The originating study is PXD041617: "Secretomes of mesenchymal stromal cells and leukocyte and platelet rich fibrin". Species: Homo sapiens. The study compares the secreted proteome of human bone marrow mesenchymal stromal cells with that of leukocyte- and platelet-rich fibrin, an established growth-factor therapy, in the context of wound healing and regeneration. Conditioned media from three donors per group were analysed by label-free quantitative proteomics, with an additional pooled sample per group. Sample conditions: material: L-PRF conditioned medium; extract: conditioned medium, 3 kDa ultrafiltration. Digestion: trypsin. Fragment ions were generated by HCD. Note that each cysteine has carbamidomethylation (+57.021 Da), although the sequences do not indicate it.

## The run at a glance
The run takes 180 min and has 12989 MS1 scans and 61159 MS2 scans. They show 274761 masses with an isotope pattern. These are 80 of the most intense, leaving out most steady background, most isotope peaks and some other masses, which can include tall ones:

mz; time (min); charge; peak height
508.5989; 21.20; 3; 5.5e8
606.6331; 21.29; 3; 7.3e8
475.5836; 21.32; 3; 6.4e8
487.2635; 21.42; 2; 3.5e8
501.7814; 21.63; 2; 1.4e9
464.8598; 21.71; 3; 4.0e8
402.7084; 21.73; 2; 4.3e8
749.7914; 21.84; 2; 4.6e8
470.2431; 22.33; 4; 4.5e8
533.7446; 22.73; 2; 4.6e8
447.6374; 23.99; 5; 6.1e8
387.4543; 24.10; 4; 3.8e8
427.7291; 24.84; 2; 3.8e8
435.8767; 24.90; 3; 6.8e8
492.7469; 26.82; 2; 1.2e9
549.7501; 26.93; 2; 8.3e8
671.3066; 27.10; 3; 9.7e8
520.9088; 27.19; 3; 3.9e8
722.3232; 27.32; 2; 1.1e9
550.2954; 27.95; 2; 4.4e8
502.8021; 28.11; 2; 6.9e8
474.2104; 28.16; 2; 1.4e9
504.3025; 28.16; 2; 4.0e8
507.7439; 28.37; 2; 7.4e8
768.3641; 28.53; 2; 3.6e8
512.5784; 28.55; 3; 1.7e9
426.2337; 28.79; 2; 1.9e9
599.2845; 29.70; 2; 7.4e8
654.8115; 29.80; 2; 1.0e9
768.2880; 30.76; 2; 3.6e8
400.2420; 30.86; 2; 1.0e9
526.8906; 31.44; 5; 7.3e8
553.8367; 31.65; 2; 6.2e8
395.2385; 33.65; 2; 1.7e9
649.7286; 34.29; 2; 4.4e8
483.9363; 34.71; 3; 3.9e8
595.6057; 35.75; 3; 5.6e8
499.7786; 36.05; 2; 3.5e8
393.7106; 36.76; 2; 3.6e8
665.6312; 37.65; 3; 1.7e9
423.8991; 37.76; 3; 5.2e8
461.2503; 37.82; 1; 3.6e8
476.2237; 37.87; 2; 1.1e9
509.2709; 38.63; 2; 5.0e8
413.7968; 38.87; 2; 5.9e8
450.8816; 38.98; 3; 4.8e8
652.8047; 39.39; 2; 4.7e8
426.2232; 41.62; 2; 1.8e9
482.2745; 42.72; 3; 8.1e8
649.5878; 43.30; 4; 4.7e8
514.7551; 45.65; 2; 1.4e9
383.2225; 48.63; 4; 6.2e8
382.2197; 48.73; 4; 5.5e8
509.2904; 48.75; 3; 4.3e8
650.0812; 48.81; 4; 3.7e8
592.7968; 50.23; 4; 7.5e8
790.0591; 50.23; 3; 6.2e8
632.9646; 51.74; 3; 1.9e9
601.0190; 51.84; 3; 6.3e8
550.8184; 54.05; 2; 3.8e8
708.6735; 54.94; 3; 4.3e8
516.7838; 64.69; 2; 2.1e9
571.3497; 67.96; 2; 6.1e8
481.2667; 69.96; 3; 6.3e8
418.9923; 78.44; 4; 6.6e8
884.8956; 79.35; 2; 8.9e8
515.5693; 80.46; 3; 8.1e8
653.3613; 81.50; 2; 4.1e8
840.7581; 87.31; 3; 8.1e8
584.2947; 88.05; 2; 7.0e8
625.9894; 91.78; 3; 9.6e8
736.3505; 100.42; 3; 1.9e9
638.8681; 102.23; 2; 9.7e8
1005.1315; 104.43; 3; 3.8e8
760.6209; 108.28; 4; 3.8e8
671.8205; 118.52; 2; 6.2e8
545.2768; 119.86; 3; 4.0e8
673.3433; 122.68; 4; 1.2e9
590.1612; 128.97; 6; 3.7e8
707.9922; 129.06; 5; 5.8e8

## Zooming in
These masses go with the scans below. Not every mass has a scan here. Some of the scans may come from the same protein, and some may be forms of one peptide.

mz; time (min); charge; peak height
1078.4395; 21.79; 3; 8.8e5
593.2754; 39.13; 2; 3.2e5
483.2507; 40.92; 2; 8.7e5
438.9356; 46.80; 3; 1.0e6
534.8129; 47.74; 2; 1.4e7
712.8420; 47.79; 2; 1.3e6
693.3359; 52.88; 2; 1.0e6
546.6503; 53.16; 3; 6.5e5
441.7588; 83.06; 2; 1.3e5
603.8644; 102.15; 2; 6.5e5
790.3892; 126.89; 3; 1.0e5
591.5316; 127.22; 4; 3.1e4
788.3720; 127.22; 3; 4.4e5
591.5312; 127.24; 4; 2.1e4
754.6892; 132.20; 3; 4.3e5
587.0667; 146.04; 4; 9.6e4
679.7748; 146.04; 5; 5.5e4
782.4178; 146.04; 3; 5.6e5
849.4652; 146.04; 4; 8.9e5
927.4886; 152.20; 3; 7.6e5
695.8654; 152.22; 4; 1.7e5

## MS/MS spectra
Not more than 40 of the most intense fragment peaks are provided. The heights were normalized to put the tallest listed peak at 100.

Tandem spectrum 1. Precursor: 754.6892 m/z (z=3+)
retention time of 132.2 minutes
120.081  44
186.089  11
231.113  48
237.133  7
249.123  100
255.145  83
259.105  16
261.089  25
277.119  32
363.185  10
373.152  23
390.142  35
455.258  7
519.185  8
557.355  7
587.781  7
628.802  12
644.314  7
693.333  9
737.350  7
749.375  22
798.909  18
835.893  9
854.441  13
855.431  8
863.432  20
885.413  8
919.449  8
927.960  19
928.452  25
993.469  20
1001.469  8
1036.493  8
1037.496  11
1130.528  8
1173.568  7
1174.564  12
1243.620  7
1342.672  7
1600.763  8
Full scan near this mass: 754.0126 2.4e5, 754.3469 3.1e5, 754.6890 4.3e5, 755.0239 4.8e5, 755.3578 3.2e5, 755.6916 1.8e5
Ranking:
1. EFMEEVIQRMDVGQDSIHV (0.99)
Peaks accounted for:
120.081  44 (immonium F)
186.089  11 (internal GQ)
231.113  48 (unknown)
237.133  7 (y(2)-H2O)
249.123  100 (a(2))
255.145  83 (y(2))
259.105  16 (b(2)-H2O)
261.089  25 (internal ME)
277.119  32 (b(2))
363.185  10 (unknown)
373.152  23 (unknown)
390.142  35 (b(3)-H2O)
455.258  7 (y(4))
519.185  8 (b(4)-H2O)
557.355  7 (unknown)
587.781  7 (unknown)
628.802  12 (y(11)(2+))
644.314  7 (unknown)
693.333  9 (unknown)
737.350  7 (y(7)-H2O)
749.375  22 (y(13)(2+))
798.909  18 (y(14)(2+))
835.893  9 (unknown)
854.441  13 (y(8))
855.431  8 (unknown)
863.432  20 (y(15)(2+))
885.413  8 (unknown)
919.449  8 (y(16)-NH3(2+))
927.960  19 (y(16)(2+))
928.452  25 (unknown)
993.469  20 (y(17)(2+))
1001.469  8 (unknown)
1036.493  8 (unknown)
1037.496  11 (unknown)
1130.528  8 (unknown)
1173.568  7 (unknown)
1174.564  12 (unknown)
1243.620  7 (unknown)
1342.672  7 (unknown)
1600.763  8 (unknown)

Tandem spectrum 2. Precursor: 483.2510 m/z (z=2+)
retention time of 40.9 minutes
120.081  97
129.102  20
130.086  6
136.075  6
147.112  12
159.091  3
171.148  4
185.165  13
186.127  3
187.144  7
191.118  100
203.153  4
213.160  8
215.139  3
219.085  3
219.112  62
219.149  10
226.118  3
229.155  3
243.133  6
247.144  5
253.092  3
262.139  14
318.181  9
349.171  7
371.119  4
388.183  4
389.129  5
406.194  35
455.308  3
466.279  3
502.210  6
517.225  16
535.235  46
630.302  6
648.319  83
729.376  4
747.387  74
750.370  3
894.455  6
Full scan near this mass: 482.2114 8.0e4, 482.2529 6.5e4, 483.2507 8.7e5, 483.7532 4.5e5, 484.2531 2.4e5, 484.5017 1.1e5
Ranking:
1. AFVLEGSDK (0.99)
Peaks accounted for:
120.081  97 (immonium F)
129.102  20 (y(1)-H2O)
130.086  6 (y(1)-NH3)
136.075  6 (unknown)
147.112  12 (y(1))
159.091  3 (unknown)
171.148  4 (unknown)
185.165  13 (internal VL-CO)
186.127  3 (unknown)
187.144  7 (unknown)
191.118  100 (a(2))
203.153  4 (unknown)
213.160  8 (internal VL)
215.139  3 (internal LE-CO)
219.085  3 (unknown)
219.112  62 (b(2))
219.149  10 (internal FV-CO)
226.118  3 (unknown)
229.155  3 (unknown)
243.133  6 (internal LE)
247.144  5 (internal FV)
253.092  3 (unknown)
262.139  14 (y(2))
318.181  9 (b(3))
349.171  7 (y(3))
371.119  4 (unknown)
388.183  4 (y(4)-H2O)
389.129  5 (internal EGSD)
406.194  35 (y(4))
455.308  3 (unknown)
466.279  3 (unknown)
502.210  6 (unknown)
517.225  16 (y(5)-H2O)
535.235  46 (y(5))
630.302  6 (y(6)-H2O)
648.319  83 (y(6))
729.376  4 (y(7)-H2O)
747.387  74 (y(7))
750.370  3 (unknown)
894.455  6 (y(8))

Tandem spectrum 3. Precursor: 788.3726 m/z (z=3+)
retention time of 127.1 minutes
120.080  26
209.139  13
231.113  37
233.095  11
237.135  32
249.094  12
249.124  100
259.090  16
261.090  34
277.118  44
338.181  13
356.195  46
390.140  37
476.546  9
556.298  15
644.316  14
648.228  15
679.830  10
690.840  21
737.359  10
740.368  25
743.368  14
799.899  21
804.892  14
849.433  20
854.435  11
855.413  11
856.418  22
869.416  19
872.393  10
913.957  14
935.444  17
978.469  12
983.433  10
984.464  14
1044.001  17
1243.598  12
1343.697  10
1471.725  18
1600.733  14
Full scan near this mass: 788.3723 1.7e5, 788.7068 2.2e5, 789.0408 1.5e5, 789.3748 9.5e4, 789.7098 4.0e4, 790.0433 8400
Against scan 1, the neutral mass is about 101.05 Da heavier. Recurring here: that scan's b(2). Moved by the same mass, divided by the ion's charge: scan 1's y(2) to 356.195 (y(3) here), y(4) to 556.298 (y(5) here), y(13)(2+) to 799.899 (y(14)(2+) here), y(14)(2+) to 849.433 (y(15)(2+) here), y(15)(2+) to 913.957 (y(16)(2+) here).
Ranking:
1. EFMEEVIQRMDVGQDSIHVT (0.90)
Peaks accounted for:
120.080  26 (immonium F)
209.139  13 (internal HV-CO)
231.113  37 (unknown)
233.095  11 (internal ME-CO)
237.135  32 (internal HV)
249.094  12 (unknown)
249.124  100 (a(2))
259.090  16 (unknown)
261.090  34 (internal ME)
277.118  44 (b(2))
338.181  13 (y(3)-H2O)
356.195  46 (y(3))
390.140  37 (unknown)
476.546  9 (unknown)
556.298  15 (y(5))
644.316  14 (unknown)
648.228  15 (b(5)-H2O)
679.830  10 (unknown)
690.840  21 (unknown)
737.359  10 (unknown)
740.368  25 (unknown)
743.368  14 (y(13)(2+))
799.899  21 (y(14)(2+))
804.892  14 (unknown)
849.433  20 (y(15)(2+))
854.435  11 (unknown)
855.413  11 (unknown)
856.418  22 (y(8))
869.416  19 (unknown)
872.393  10 (unknown)
913.957  14 (y(16)(2+))
935.444  17 (unknown)
978.469  12 (y(17)(2+))
983.433  10 (unknown)
984.464  14 (unknown)
1044.001  17 (y(18)(2+))
1243.598  12 (unknown)
1343.697  10 (unknown)
1471.725  18 (unknown)
1600.733  14 (unknown)

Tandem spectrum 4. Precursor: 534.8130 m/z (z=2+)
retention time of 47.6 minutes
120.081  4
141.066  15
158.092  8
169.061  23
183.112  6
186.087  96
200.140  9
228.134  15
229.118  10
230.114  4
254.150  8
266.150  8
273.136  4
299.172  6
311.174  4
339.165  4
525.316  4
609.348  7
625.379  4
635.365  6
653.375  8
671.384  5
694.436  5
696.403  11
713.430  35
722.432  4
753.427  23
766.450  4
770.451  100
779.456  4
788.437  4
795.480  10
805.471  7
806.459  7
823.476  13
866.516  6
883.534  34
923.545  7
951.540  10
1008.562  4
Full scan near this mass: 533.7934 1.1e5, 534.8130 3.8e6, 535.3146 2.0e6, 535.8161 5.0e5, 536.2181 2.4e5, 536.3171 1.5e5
Ranking:
1. ANIGPRLTQV (0.99)
Peaks accounted for:
120.081  4 (unknown)
141.066  15 (unknown)
158.092  8 (a(2))
169.061  23 (b(2)-NH3)
183.112  6 (unknown)
186.087  96 (b(2))
200.140  9 (unknown)
228.134  15 (y(2)-H2O)
229.118  10 (y(2)-NH3)
230.114  4 (internal TQ)
254.150  8 (unknown)
266.150  8 (unknown)
273.136  4 (unknown)
299.172  6 (b(3))
311.174  4 (unknown)
339.165  4 (b(4)-NH3)
525.316  4 (unknown)
609.348  7 (b(6))
625.379  4 (unknown)
635.365  6 (unknown)
653.375  8 (unknown)
671.384  5 (unknown)
694.436  5 (a(7))
696.403  11 (y(6)-NH3)
713.430  35 (y(6))
722.432  4 (b(7))
753.427  23 (y(7)-NH3)
766.450  4 (unknown)
770.451  100 (y(7))
779.456  4 (unknown)
788.437  4 (unknown)
795.480  10 (a(8))
805.471  7 (b(8)-H2O)
806.459  7 (b(8)-NH3)
823.476  13 (b(8))
866.516  6 (y(8)-NH3)
883.534  34 (y(8))
923.545  7 (a(9))
951.540  10 (b(9))
1008.562  4 (unknown)

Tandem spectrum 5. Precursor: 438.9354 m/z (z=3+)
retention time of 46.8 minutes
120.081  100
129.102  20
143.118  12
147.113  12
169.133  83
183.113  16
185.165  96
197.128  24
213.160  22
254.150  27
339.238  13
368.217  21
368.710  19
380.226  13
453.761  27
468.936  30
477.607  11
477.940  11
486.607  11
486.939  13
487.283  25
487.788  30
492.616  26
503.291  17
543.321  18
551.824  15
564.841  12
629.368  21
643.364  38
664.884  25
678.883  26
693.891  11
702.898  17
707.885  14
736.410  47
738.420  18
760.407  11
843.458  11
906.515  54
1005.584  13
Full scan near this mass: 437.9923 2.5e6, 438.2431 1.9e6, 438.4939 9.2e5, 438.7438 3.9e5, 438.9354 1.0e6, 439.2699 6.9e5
Ranking:
1. VIPVGIGPHANLK (0.85)
2. another sequence or form (0.15)
Peaks accounted for:
120.081  100 (unknown)
129.102  20 (y(1)-H2O)
143.118  12 (unknown)
147.113  12 (y(1))
169.133  83 (unknown)
183.113  16 (unknown)
185.165  96 (a(2))
197.128  24 (unknown)
213.160  22 (b(2))
254.150  27 (internal PVG)
339.238  13 (unknown)
368.217  21 (y(11)(3+))
368.710  19 (y(7)(2+))
380.226  13 (unknown)
453.761  27 (y(9)(2+))
468.936  30 (unknown)
477.607  11 (unknown)
477.940  11 (unknown)
486.607  11 (unknown)
486.939  13 (unknown)
487.283  25 (unknown)
487.788  30 (unknown)
492.616  26 (unknown)
503.291  17 (y(10)(2+))
543.321  18 (unknown)
551.824  15 (y(11)(2+))
564.841  12 (unknown)
629.368  21 (unknown)
643.364  38 (unknown)
664.884  25 (unknown)
678.883  26 (unknown)
693.891  11 (unknown)
702.898  17 (unknown)
707.885  14 (unknown)
736.410  47 (y(7))
738.420  18 (unknown)
760.407  11 (unknown)
843.458  11 (unknown)
906.515  54 (y(9))
1005.584  13 (y(10))

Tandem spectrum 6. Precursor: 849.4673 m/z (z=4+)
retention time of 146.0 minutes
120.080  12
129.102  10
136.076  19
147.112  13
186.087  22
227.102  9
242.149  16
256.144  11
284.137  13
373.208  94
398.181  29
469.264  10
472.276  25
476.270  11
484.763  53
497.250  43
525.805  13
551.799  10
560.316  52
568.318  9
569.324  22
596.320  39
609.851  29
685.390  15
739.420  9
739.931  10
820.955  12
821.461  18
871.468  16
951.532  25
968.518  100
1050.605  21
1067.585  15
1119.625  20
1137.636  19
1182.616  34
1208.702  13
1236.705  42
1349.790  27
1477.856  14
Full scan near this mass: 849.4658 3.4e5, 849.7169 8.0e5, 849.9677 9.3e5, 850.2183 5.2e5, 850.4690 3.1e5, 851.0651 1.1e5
Ranking:
1. ANIGPRLTQVSVLQYGSITTIDVPWNVVPEK (0.99)
Peaks accounted for:
120.080  12 (unknown)
129.102  10 (y(1)-H2O)
136.076  19 (immonium Y)
147.112  13 (y(1))
186.087  22 (b(2))
227.102  9 (internal PE)
242.149  16 (internal LQ)
256.144  11 (internal PW-CO)
284.137  13 (internal PW)
373.208  94 (y(3))
398.181  29 (internal PWN)
469.264  10 (unknown)
472.276  25 (y(4))
476.270  11 (b(9)(2+))
484.763  53 (y(8)(2+))
497.250  43 (internal VPWN)
525.805  13 (b(10)(2+))
551.799  10 (unknown)
560.316  52 (b(11)-H2O(2+))
568.318  9 (unknown)
569.324  22 (b(11)(2+))
596.320  39 (internal PWNVV)
609.851  29 (b(12)-H2O(2+))
685.390  15 (y(6))
739.420  9 (b(14)(2+))
739.931  10 (unknown)
820.955  12 (b(15)(2+))
821.461  18 (b(15)(2+) iso1)
871.468  16 (y(7))
951.532  25 (b(9))
968.518  100 (y(8))
1050.605  21 (b(10))
1067.585  15 (y(9))
1119.625  20 (b(11)-H2O)
1137.636  19 (b(11))
1182.616  34 (y(10))
1208.702  13 (unknown)
1236.705  42 (b(12))
1349.790  27 (b(13))
1477.856  14 (b(14))

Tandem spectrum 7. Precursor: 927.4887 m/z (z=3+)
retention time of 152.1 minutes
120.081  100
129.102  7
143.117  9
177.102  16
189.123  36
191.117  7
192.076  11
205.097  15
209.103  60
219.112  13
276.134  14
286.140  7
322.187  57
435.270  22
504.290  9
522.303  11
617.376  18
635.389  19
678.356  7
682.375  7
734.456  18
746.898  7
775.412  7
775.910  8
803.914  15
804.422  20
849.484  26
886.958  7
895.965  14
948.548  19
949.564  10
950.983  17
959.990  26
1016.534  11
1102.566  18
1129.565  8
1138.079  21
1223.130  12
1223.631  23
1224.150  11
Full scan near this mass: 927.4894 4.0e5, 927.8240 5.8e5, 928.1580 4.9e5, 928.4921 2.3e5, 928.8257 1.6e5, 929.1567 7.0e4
Ranking:
1. AHLLSLVDVMQREGGPSQIGDALGFAV (0.99)
Peaks accounted for:
120.081  100 (immonium F)
129.102  7 (unknown)
143.117  9 (unknown)
177.102  16 (internal GF-CO)
189.123  36 (y(2))
191.117  7 (internal FA-CO)
192.076  11 (unknown)
205.097  15 (internal GF)
209.103  60 (b(2))
219.112  13 (internal FA)
276.134  14 (internal GFA)
286.140  7 (internal IGD)
322.187  57 (b(3))
435.270  22 (b(4))
504.290  9 (b(5)-H2O)
522.303  11 (b(5))
617.376  18 (b(6)-H2O)
635.389  19 (b(6))
678.356  7 (unknown)
682.375  7 (b(12)(2+))
734.456  18 (b(7))
746.898  7 (b(13)(2+))
775.412  7 (b(14)(2+))
775.910  8 (b(14)(2+) iso1)
803.914  15 (b(15)(2+))
804.422  20 (b(15)(2+) iso1)
849.484  26 (b(8))
886.958  7 (b(17)-H2O(2+))
895.965  14 (b(17)(2+))
948.548  19 (b(9))
949.564  10 (unknown)
950.983  17 (b(18)-H2O(2+))
959.990  26 (b(18)(2+))
1016.534  11 (b(19)(2+))
1102.566  18 (b(21)(2+))
1129.565  8 (b(22)-NH3(2+))
1138.079  21 (b(22)(2+))
1223.130  12 (b(24)(2+))
1223.631  23 (b(24)(2+) iso1)
1224.150  11 (unknown)

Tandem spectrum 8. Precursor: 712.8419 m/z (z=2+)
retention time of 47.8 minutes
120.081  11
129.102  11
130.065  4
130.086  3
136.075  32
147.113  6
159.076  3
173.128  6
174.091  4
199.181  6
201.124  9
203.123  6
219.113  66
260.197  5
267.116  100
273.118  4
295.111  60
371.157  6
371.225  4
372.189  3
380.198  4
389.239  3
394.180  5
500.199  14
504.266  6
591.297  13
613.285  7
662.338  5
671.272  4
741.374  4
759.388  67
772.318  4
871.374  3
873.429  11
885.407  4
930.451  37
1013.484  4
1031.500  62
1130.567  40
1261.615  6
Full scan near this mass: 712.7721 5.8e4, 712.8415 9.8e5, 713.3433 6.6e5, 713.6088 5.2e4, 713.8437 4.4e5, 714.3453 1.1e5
Ranking:
1. YMVTGNPASDEIK (0.99)
Peaks accounted for:
120.081  11 (unknown)
129.102  11 (y(1)-H2O)
130.065  4 (unknown)
130.086  3 (y(1)-NH3)
136.075  32 (immonium Y)
147.113  6 (y(1))
159.076  3 (internal TG)
173.128  6 (internal VT-CO)
174.091  4 (unknown)
199.181  6 (unknown)
201.124  9 (internal VT)
203.123  6 (unknown)
219.113  66 (unknown)
260.197  5 (y(2))
267.116  100 (a(2))
273.118  4 (internal TGN)
295.111  60 (b(2))
371.157  6 (internal PASD)
371.225  4 (y(3)-H2O)
372.189  3 (internal VTGN)
380.198  4 (y(7)(2+))
389.239  3 (y(3))
394.180  5 (b(3))
500.199  14 (internal PASDE)
504.266  6 (y(4))
591.297  13 (y(5))
613.285  7 (internal PASDEI)
662.338  5 (y(6))
671.272  4 (unknown)
741.374  4 (y(7)-H2O)
759.388  67 (y(7))
772.318  4 (unknown)
871.374  3 (unknown)
873.429  11 (y(8))
885.407  4 (unknown)
930.451  37 (y(9))
1013.484  4 (y(10)-H2O)
1031.500  62 (y(10))
1130.567  40 (y(11))
1261.615  6 (y(12))

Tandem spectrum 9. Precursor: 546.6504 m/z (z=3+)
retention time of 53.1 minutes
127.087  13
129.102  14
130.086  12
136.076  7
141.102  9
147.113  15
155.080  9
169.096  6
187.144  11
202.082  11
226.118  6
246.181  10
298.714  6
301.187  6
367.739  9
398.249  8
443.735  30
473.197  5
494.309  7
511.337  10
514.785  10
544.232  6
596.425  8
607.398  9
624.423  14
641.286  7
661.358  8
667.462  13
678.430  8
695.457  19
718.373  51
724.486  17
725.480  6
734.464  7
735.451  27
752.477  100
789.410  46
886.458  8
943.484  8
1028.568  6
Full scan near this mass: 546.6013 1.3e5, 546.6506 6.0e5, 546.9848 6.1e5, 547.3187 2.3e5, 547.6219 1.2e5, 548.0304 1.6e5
Ranking:
1. QLRILAGPAGDSNVVK (0.99)
Peaks accounted for:
127.087  13 (internal GP-CO)
129.102  14 (y(1)-H2O)
130.086  12 (y(1)-NH3)
136.076  7 (unknown)
141.102  9 (internal PA-CO)
147.113  15 (y(1))
155.080  9 (internal GP)
169.096  6 (internal PA)
187.144  11 (unknown)
202.082  11 (internal SN)
226.118  6 (internal AGP)
246.181  10 (y(2))
298.714  6 (unknown)
301.187  6 (unknown)
367.739  9 (b(7)-H2O(2+))
398.249  8 (b(3))
443.735  30 (y(9)(2+))
473.197  5 (unknown)
494.309  7 (b(4)-NH3)
511.337  10 (b(4))
514.785  10 (unknown)
544.232  6 (unknown)
596.425  8 (a(5))
607.398  9 (b(5)-NH3)
624.423  14 (b(5))
641.286  7 (unknown)
661.358  8 (y(6))
667.462  13 (a(6))
678.430  8 (b(6)-NH3)
695.457  19 (b(6))
718.373  51 (y(7))
724.486  17 (a(7))
725.480  6 (unknown)
734.464  7 (b(7)-H2O)
735.451  27 (b(7)-NH3)
752.477  100 (b(7))
789.410  46 (y(8))
886.458  8 (y(9))
943.484  8 (y(10))
1028.568  6 (unknown)

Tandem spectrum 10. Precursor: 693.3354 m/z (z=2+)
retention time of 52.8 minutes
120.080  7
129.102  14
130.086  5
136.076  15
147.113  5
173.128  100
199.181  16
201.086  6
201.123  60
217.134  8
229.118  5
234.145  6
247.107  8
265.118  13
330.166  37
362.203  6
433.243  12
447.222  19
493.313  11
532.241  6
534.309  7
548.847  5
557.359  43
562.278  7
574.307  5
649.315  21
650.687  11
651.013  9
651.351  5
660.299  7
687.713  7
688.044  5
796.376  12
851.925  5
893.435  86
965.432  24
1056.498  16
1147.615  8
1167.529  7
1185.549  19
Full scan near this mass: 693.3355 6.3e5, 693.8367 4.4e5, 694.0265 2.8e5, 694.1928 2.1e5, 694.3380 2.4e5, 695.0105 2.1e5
Ranking:
1. TVEYPFSEAQSK (0.99)
Peaks accounted for:
120.080  7 (immonium F)
129.102  14 (y(1)-H2O)
130.086  5 (y(1)-NH3)
136.076  15 (immonium Y)
147.113  5 (y(1))
173.128  100 (a(2))
199.181  16 (unknown)
201.086  6 (internal EA)
201.123  60 (b(2))
217.134  8 (unknown)
229.118  5 (internal VE)
234.145  6 (y(2))
247.107  8 (unknown)
265.118  13 (unknown)
330.166  37 (b(3))
362.203  6 (y(3))
433.243  12 (y(4))
447.222  19 (y(8)(2+))
493.313  11 (unknown)
532.241  6 (internal PFSEA)
534.309  7 (unknown)
548.847  5 (unknown)
557.359  43 (unknown)
562.278  7 (y(5))
574.307  5 (unknown)
649.315  21 (y(6))
650.687  11 (unknown)
651.013  9 (unknown)
651.351  5 (unknown)
660.299  7 (internal PFSEAQ)
687.713  7 (unknown)
688.044  5 (unknown)
796.376  12 (y(7))
851.925  5 (unknown)
893.435  86 (y(8))
965.432  24 (unknown)
1056.498  16 (y(9))
1147.615  8 (unknown)
1167.529  7 (y(10)-H2O)
1185.549  19 (y(10))

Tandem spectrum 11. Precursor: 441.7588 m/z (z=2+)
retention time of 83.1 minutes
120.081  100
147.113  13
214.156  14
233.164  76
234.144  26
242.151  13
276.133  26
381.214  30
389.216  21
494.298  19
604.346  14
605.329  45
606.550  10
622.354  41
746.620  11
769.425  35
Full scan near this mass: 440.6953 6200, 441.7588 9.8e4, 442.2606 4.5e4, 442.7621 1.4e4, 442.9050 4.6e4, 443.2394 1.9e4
Ranking:
1. LFQIFSK (0.99)
Peaks accounted for:
120.081  100 (immonium F)
147.113  13 (y(1))
214.156  14 (internal QI-CO)
233.164  76 (a(2))
234.144  26 (y(2))
242.151  13 (internal QI)
276.133  26 (internal FQ)
381.214  30 (y(3))
389.216  21 (b(3))
494.298  19 (y(4))
604.346  14 (y(5)-H2O)
605.329  45 (y(5)-NH3)
606.550  10 (unknown)
622.354  41 (y(5))
746.620  11 (unknown)
769.425  35 (y(6))

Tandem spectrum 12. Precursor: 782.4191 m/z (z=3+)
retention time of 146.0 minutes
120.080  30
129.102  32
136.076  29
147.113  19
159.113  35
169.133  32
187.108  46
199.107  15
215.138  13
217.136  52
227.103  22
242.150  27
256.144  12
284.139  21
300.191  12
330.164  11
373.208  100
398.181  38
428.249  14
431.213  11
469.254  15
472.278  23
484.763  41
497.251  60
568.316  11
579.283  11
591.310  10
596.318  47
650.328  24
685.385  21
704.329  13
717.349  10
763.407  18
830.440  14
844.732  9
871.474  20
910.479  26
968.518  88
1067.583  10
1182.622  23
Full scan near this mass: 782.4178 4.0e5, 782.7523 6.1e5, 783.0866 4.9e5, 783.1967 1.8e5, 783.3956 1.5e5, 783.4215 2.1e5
Compared with scan 6, this peptide measures about 1049.60 Da lighter. The two peak together, so the shorter may have broken off the longer in the ion source. The peaks in common include scan 6's y(3), y(4), y(6), y(7), y(8), y(8)(2+), y(9) and y(10). Moved by the same mass: scan 6's b(13) to 300.191 (b(3) here), b(14) to 428.249 (b(4) here).
Ranking:
1. SVLQYGSITTIDVPWNVVPEK (0.99)
Peaks accounted for:
120.080  30 (unknown)
129.102  32 (y(1)-H2O)
136.076  29 (immonium Y)
147.113  19 (y(1))
159.113  35 (a(2))
169.133  32 (unknown)
187.108  46 (b(2))
199.107  15 (internal PE-CO)
215.138  13 (internal IT)
217.136  52 (unknown)
227.103  22 (internal PE)
242.150  27 (internal LQ)
256.144  12 (internal PW-CO)
284.139  21 (internal PW)
300.191  12 (b(3))
330.164  11 (internal TID)
373.208  100 (y(3))
398.181  38 (internal PWN)
428.249  14 (b(4))
431.213  11 (internal TTID)
469.254  15 (unknown)
472.278  23 (y(4))
484.763  41 (y(8)(2+))
497.251  60 (internal VPWN)
568.316  11 (unknown)
579.283  11 (unknown)
591.310  10 (b(5))
596.318  47 (internal PWNVV)
650.328  24 (unknown)
685.385  21 (y(6))
704.329  13 (unknown)
717.349  10 (b(7)-H2O)
763.407  18 (unknown)
830.440  14 (b(8)-H2O)
844.732  9 (unknown)
871.474  20 (y(7))
910.479  26 (unknown)
968.518  88 (y(8))
1067.583  10 (y(9))
1182.622  23 (y(10))

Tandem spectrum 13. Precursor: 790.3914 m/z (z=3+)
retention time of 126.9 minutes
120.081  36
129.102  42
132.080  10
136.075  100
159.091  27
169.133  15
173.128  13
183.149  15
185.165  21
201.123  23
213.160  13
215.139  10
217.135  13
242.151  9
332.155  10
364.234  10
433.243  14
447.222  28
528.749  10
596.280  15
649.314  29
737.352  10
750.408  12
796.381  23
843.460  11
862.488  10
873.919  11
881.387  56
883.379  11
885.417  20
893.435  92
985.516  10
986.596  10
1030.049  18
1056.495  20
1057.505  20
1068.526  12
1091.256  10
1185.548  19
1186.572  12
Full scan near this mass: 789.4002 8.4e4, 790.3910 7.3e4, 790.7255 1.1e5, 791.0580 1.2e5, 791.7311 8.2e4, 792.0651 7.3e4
Against scan 10, this peptide measures about 983.50 Da heavier. Shared peaks include that scan's y(4), y(6), y(7), y(8), y(8)(2+), y(9) and y(10).
Ranking:
1. VLQYSYMVTVEYPFSEAQSK (0.90)
Peaks accounted for:
120.081  36 (immonium F)
129.102  42 (y(1)-H2O)
132.080  10 (unknown)
136.075  100 (immonium Y)
159.091  27 (unknown)
169.133  15 (unknown)
173.128  13 (internal VT-CO)
183.149  15 (unknown)
185.165  21 (a(2))
201.123  23 (internal VT)
213.160  13 (b(2))
215.139  10 (unknown)
217.135  13 (unknown)
242.151  9 (internal LQ)
332.155  10 (unknown)
364.234  10 (unknown)
433.243  14 (y(4))
447.222  28 (y(8)(2+))
528.749  10 (y(9)(2+))
596.280  15 (unknown)
649.314  29 (y(6))
737.352  10 (b(6)-NH3)
750.408  12 (unknown)
796.381  23 (y(7))
843.460  11 (unknown)
862.488  10 (unknown)
873.919  11 (unknown)
881.387  56 (unknown)
883.379  11 (unknown)
885.417  20 (b(7))
893.435  92 (y(8))
985.516  10 (unknown)
986.596  10 (unknown)
1030.049  18 (unknown)
1056.495  20 (y(9))
1057.505  20 (y(9) iso1)
1068.526  12 (unknown)
1091.256  10 (unknown)
1185.548  19 (y(10))
1186.572  12 (unknown)

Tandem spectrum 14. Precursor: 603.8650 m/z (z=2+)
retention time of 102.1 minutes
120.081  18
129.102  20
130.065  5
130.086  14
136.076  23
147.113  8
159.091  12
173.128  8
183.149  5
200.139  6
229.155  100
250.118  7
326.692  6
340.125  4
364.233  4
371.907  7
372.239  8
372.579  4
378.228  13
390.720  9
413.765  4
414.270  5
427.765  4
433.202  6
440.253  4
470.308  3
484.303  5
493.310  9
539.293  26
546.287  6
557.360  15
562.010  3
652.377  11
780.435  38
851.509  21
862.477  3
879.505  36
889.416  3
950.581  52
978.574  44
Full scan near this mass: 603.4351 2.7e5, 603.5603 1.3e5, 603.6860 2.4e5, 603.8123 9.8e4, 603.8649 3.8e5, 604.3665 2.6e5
Ranking:
1. RLPGDIQVVPI (0.99)
Peaks accounted for:
120.081  18 (unknown)
129.102  20 (unknown)
130.065  5 (unknown)
130.086  14 (unknown)
136.076  23 (unknown)
147.113  8 (unknown)
159.091  12 (unknown)
173.128  8 (unknown)
183.149  5 (unknown)
200.139  6 (unknown)
229.155  100 (y(2))
250.118  7 (unknown)
326.692  6 (b(6)(2+))
340.125  4 (unknown)
364.233  4 (unknown)
371.907  7 (unknown)
372.239  8 (unknown)
372.579  4 (unknown)
378.228  13 (unknown)
390.720  9 (b(7)(2+))
413.765  4 (unknown)
414.270  5 (unknown)
427.765  4 (unknown)
433.202  6 (unknown)
440.253  4 (b(8)(2+))
470.308  3 (unknown)
484.303  5 (unknown)
493.310  9 (unknown)
539.293  26 (b(5))
546.287  6 (unknown)
557.360  15 (unknown)
562.010  3 (unknown)
652.377  11 (b(6))
780.435  38 (b(7))
851.509  21 (a(8))
862.477  3 (b(8)-NH3)
879.505  36 (b(8))
889.416  3 (unknown)
950.581  52 (a(9))
978.574  44 (b(9))

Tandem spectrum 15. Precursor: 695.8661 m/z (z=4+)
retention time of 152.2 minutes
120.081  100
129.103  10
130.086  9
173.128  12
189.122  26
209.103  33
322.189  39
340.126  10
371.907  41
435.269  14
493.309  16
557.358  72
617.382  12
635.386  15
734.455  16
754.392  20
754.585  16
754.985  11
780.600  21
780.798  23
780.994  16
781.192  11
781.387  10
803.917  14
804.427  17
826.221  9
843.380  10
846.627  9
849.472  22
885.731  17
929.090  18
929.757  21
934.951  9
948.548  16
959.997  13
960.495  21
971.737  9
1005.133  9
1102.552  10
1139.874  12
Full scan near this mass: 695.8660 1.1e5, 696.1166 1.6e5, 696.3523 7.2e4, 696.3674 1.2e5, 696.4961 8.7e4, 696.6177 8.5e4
The same neutral mass as scan 7, at another charge and at about the same time. Shared peaks include scan 7's b(6), b(7), b(8), b(9), b(15)(2+), b(18)(2+), b(21)(2+) and y(2).
Ranking:
1. AHLLSLVDVMQREGGPSQIGDALGFAV (0.90)
Peaks accounted for:
120.081  100 (immonium F)
129.103  10 (unknown)
130.086  9 (unknown)
173.128  12 (unknown)
189.122  26 (y(2))
209.103  33 (b(2))
322.189  39 (b(3))
340.126  10 (unknown)
371.907  41 (unknown)
435.269  14 (b(4))
493.309  16 (unknown)
557.358  72 (unknown)
617.382  12 (b(6)-H2O)
635.386  15 (b(6))
734.455  16 (b(7))
754.392  20 (unknown)
754.585  16 (unknown)
754.985  11 (unknown)
780.600  21 (unknown)
780.798  23 (unknown)
780.994  16 (unknown)
781.192  11 (unknown)
781.387  10 (unknown)
803.917  14 (b(15)(2+))
804.427  17 (unknown)
826.221  9 (unknown)
843.380  10 (unknown)
846.627  9 (unknown)
849.472  22 (b(8))
885.731  17 (unknown)
929.090  18 (unknown)
929.757  21 (unknown)
934.951  9 (unknown)
948.548  16 (b(9))
959.997  13 (b(18)(2+))
960.495  21 (b(18)(2+) iso1)
971.737  9 (unknown)
1005.133  9 (unknown)
1102.552  10 (b(21)(2+))
1139.874  12 (unknown)

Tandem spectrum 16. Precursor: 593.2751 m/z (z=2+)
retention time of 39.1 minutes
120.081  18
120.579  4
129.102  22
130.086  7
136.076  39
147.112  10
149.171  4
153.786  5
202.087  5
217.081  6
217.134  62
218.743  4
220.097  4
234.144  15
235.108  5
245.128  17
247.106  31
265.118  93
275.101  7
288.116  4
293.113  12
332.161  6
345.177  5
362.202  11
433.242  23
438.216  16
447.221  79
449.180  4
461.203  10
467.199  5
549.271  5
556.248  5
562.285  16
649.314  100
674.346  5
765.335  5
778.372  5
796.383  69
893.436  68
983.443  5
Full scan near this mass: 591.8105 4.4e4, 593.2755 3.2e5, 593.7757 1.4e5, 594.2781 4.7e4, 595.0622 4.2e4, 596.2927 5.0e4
Compared with scan 10, this peptide measures about 200.12 Da lighter. Recurring here: scan 10's y(2), y(3), y(4), y(5), y(6), y(7), y(8) and y(8)(2+).
Ranking:
1. EYPFSEAQSK (0.99)
Peaks accounted for:
120.081  18 (immonium F)
120.579  4 (unknown)
129.102  22 (y(1)-H2O)
130.086  7 (y(1)-NH3)
136.076  39 (immonium Y)
147.112  10 (y(1))
149.171  4 (unknown)
153.786  5 (unknown)
202.087  5 (unknown)
217.081  6 (internal SE)
217.134  62 (internal PF-CO)
218.743  4 (unknown)
220.097  4 (unknown)
234.144  15 (y(2))
235.108  5 (internal FS)
245.128  17 (internal PF)
247.106  31 (unknown)
265.118  93 (a(2))
275.101  7 (b(2)-H2O)
288.116  4 (internal SEA)
293.113  12 (b(2))
332.161  6 (internal PFS)
345.177  5 (y(3)-NH3)
362.202  11 (y(3))
433.242  23 (y(4))
438.216  16 (y(8)-H2O(2+))
447.221  79 (y(8)(2+))
449.180  4 (unknown)
461.203  10 (internal PFSE)
467.199  5 (unknown)
549.271  5 (unknown)
556.248  5 (unknown)
562.285  16 (y(5))
649.314  100 (y(6))
674.346  5 (unknown)
765.335  5 (unknown)
778.372  5 (y(7)-H2O)
796.383  69 (y(7))
893.436  68 (y(8))
983.443  5 (unknown)

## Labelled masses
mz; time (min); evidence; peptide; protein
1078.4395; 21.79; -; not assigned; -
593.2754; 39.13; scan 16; EYPFSEAQSK; VWF
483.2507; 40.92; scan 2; AFVLEGSDK; VWF
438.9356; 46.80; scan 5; VIPVGIGPHANLK; VWF
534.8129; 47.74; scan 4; ANIGPRLTQV; VWF
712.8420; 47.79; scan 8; YMVTGNPASDEIK; VWF
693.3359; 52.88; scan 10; TVEYPFSEAQSK; VWF
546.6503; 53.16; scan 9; QLRILAGPAGDSNVVK; VWF
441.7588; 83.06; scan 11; LFQIFSK; VWF
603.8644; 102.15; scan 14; RLPGDIQVVPI; VWF
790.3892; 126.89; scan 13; VLQYSYMVTVEYPFSEAQSK; VWF
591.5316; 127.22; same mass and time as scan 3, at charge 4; EFMEEVIQRMDVGQDSIHVT; VWF
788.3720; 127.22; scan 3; EFMEEVIQRMDVGQDSIHVT; VWF
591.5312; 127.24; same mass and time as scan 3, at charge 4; EFMEEVIQRMDVGQDSIHVT; VWF
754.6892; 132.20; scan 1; EFMEEVIQRMDVGQDSIHV; VWF
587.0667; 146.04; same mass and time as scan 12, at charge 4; SVLQYGSITTIDVPWNVVPEK; VWF
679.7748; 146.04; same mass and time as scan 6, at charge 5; ANIGPRLTQVSVLQYGSITTIDVPWNVVPEK; VWF
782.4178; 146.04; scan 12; SVLQYGSITTIDVPWNVVPEK; VWF
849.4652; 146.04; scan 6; ANIGPRLTQVSVLQYGSITTIDVPWNVVPEK; VWF
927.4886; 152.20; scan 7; AHLLSLVDVMQREGGPSQIGDALGFAV; VWF
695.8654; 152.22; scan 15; AHLLSLVDVMQREGGPSQIGDALGFAV; VWF

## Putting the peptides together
- Scans 1, 2, 3, 4, 5, 6, 7, 8, 9, 10, 11, 12, 13, 14, 15 and 16: 15 peptides of von Willebrand factor (VWF, P04275). These scans cover residues 1365-1371, 1411-1423, 1500-1508, 1519-1558, 1605-1628, 1721-1778 and 1835-1850 of its 2813 residues.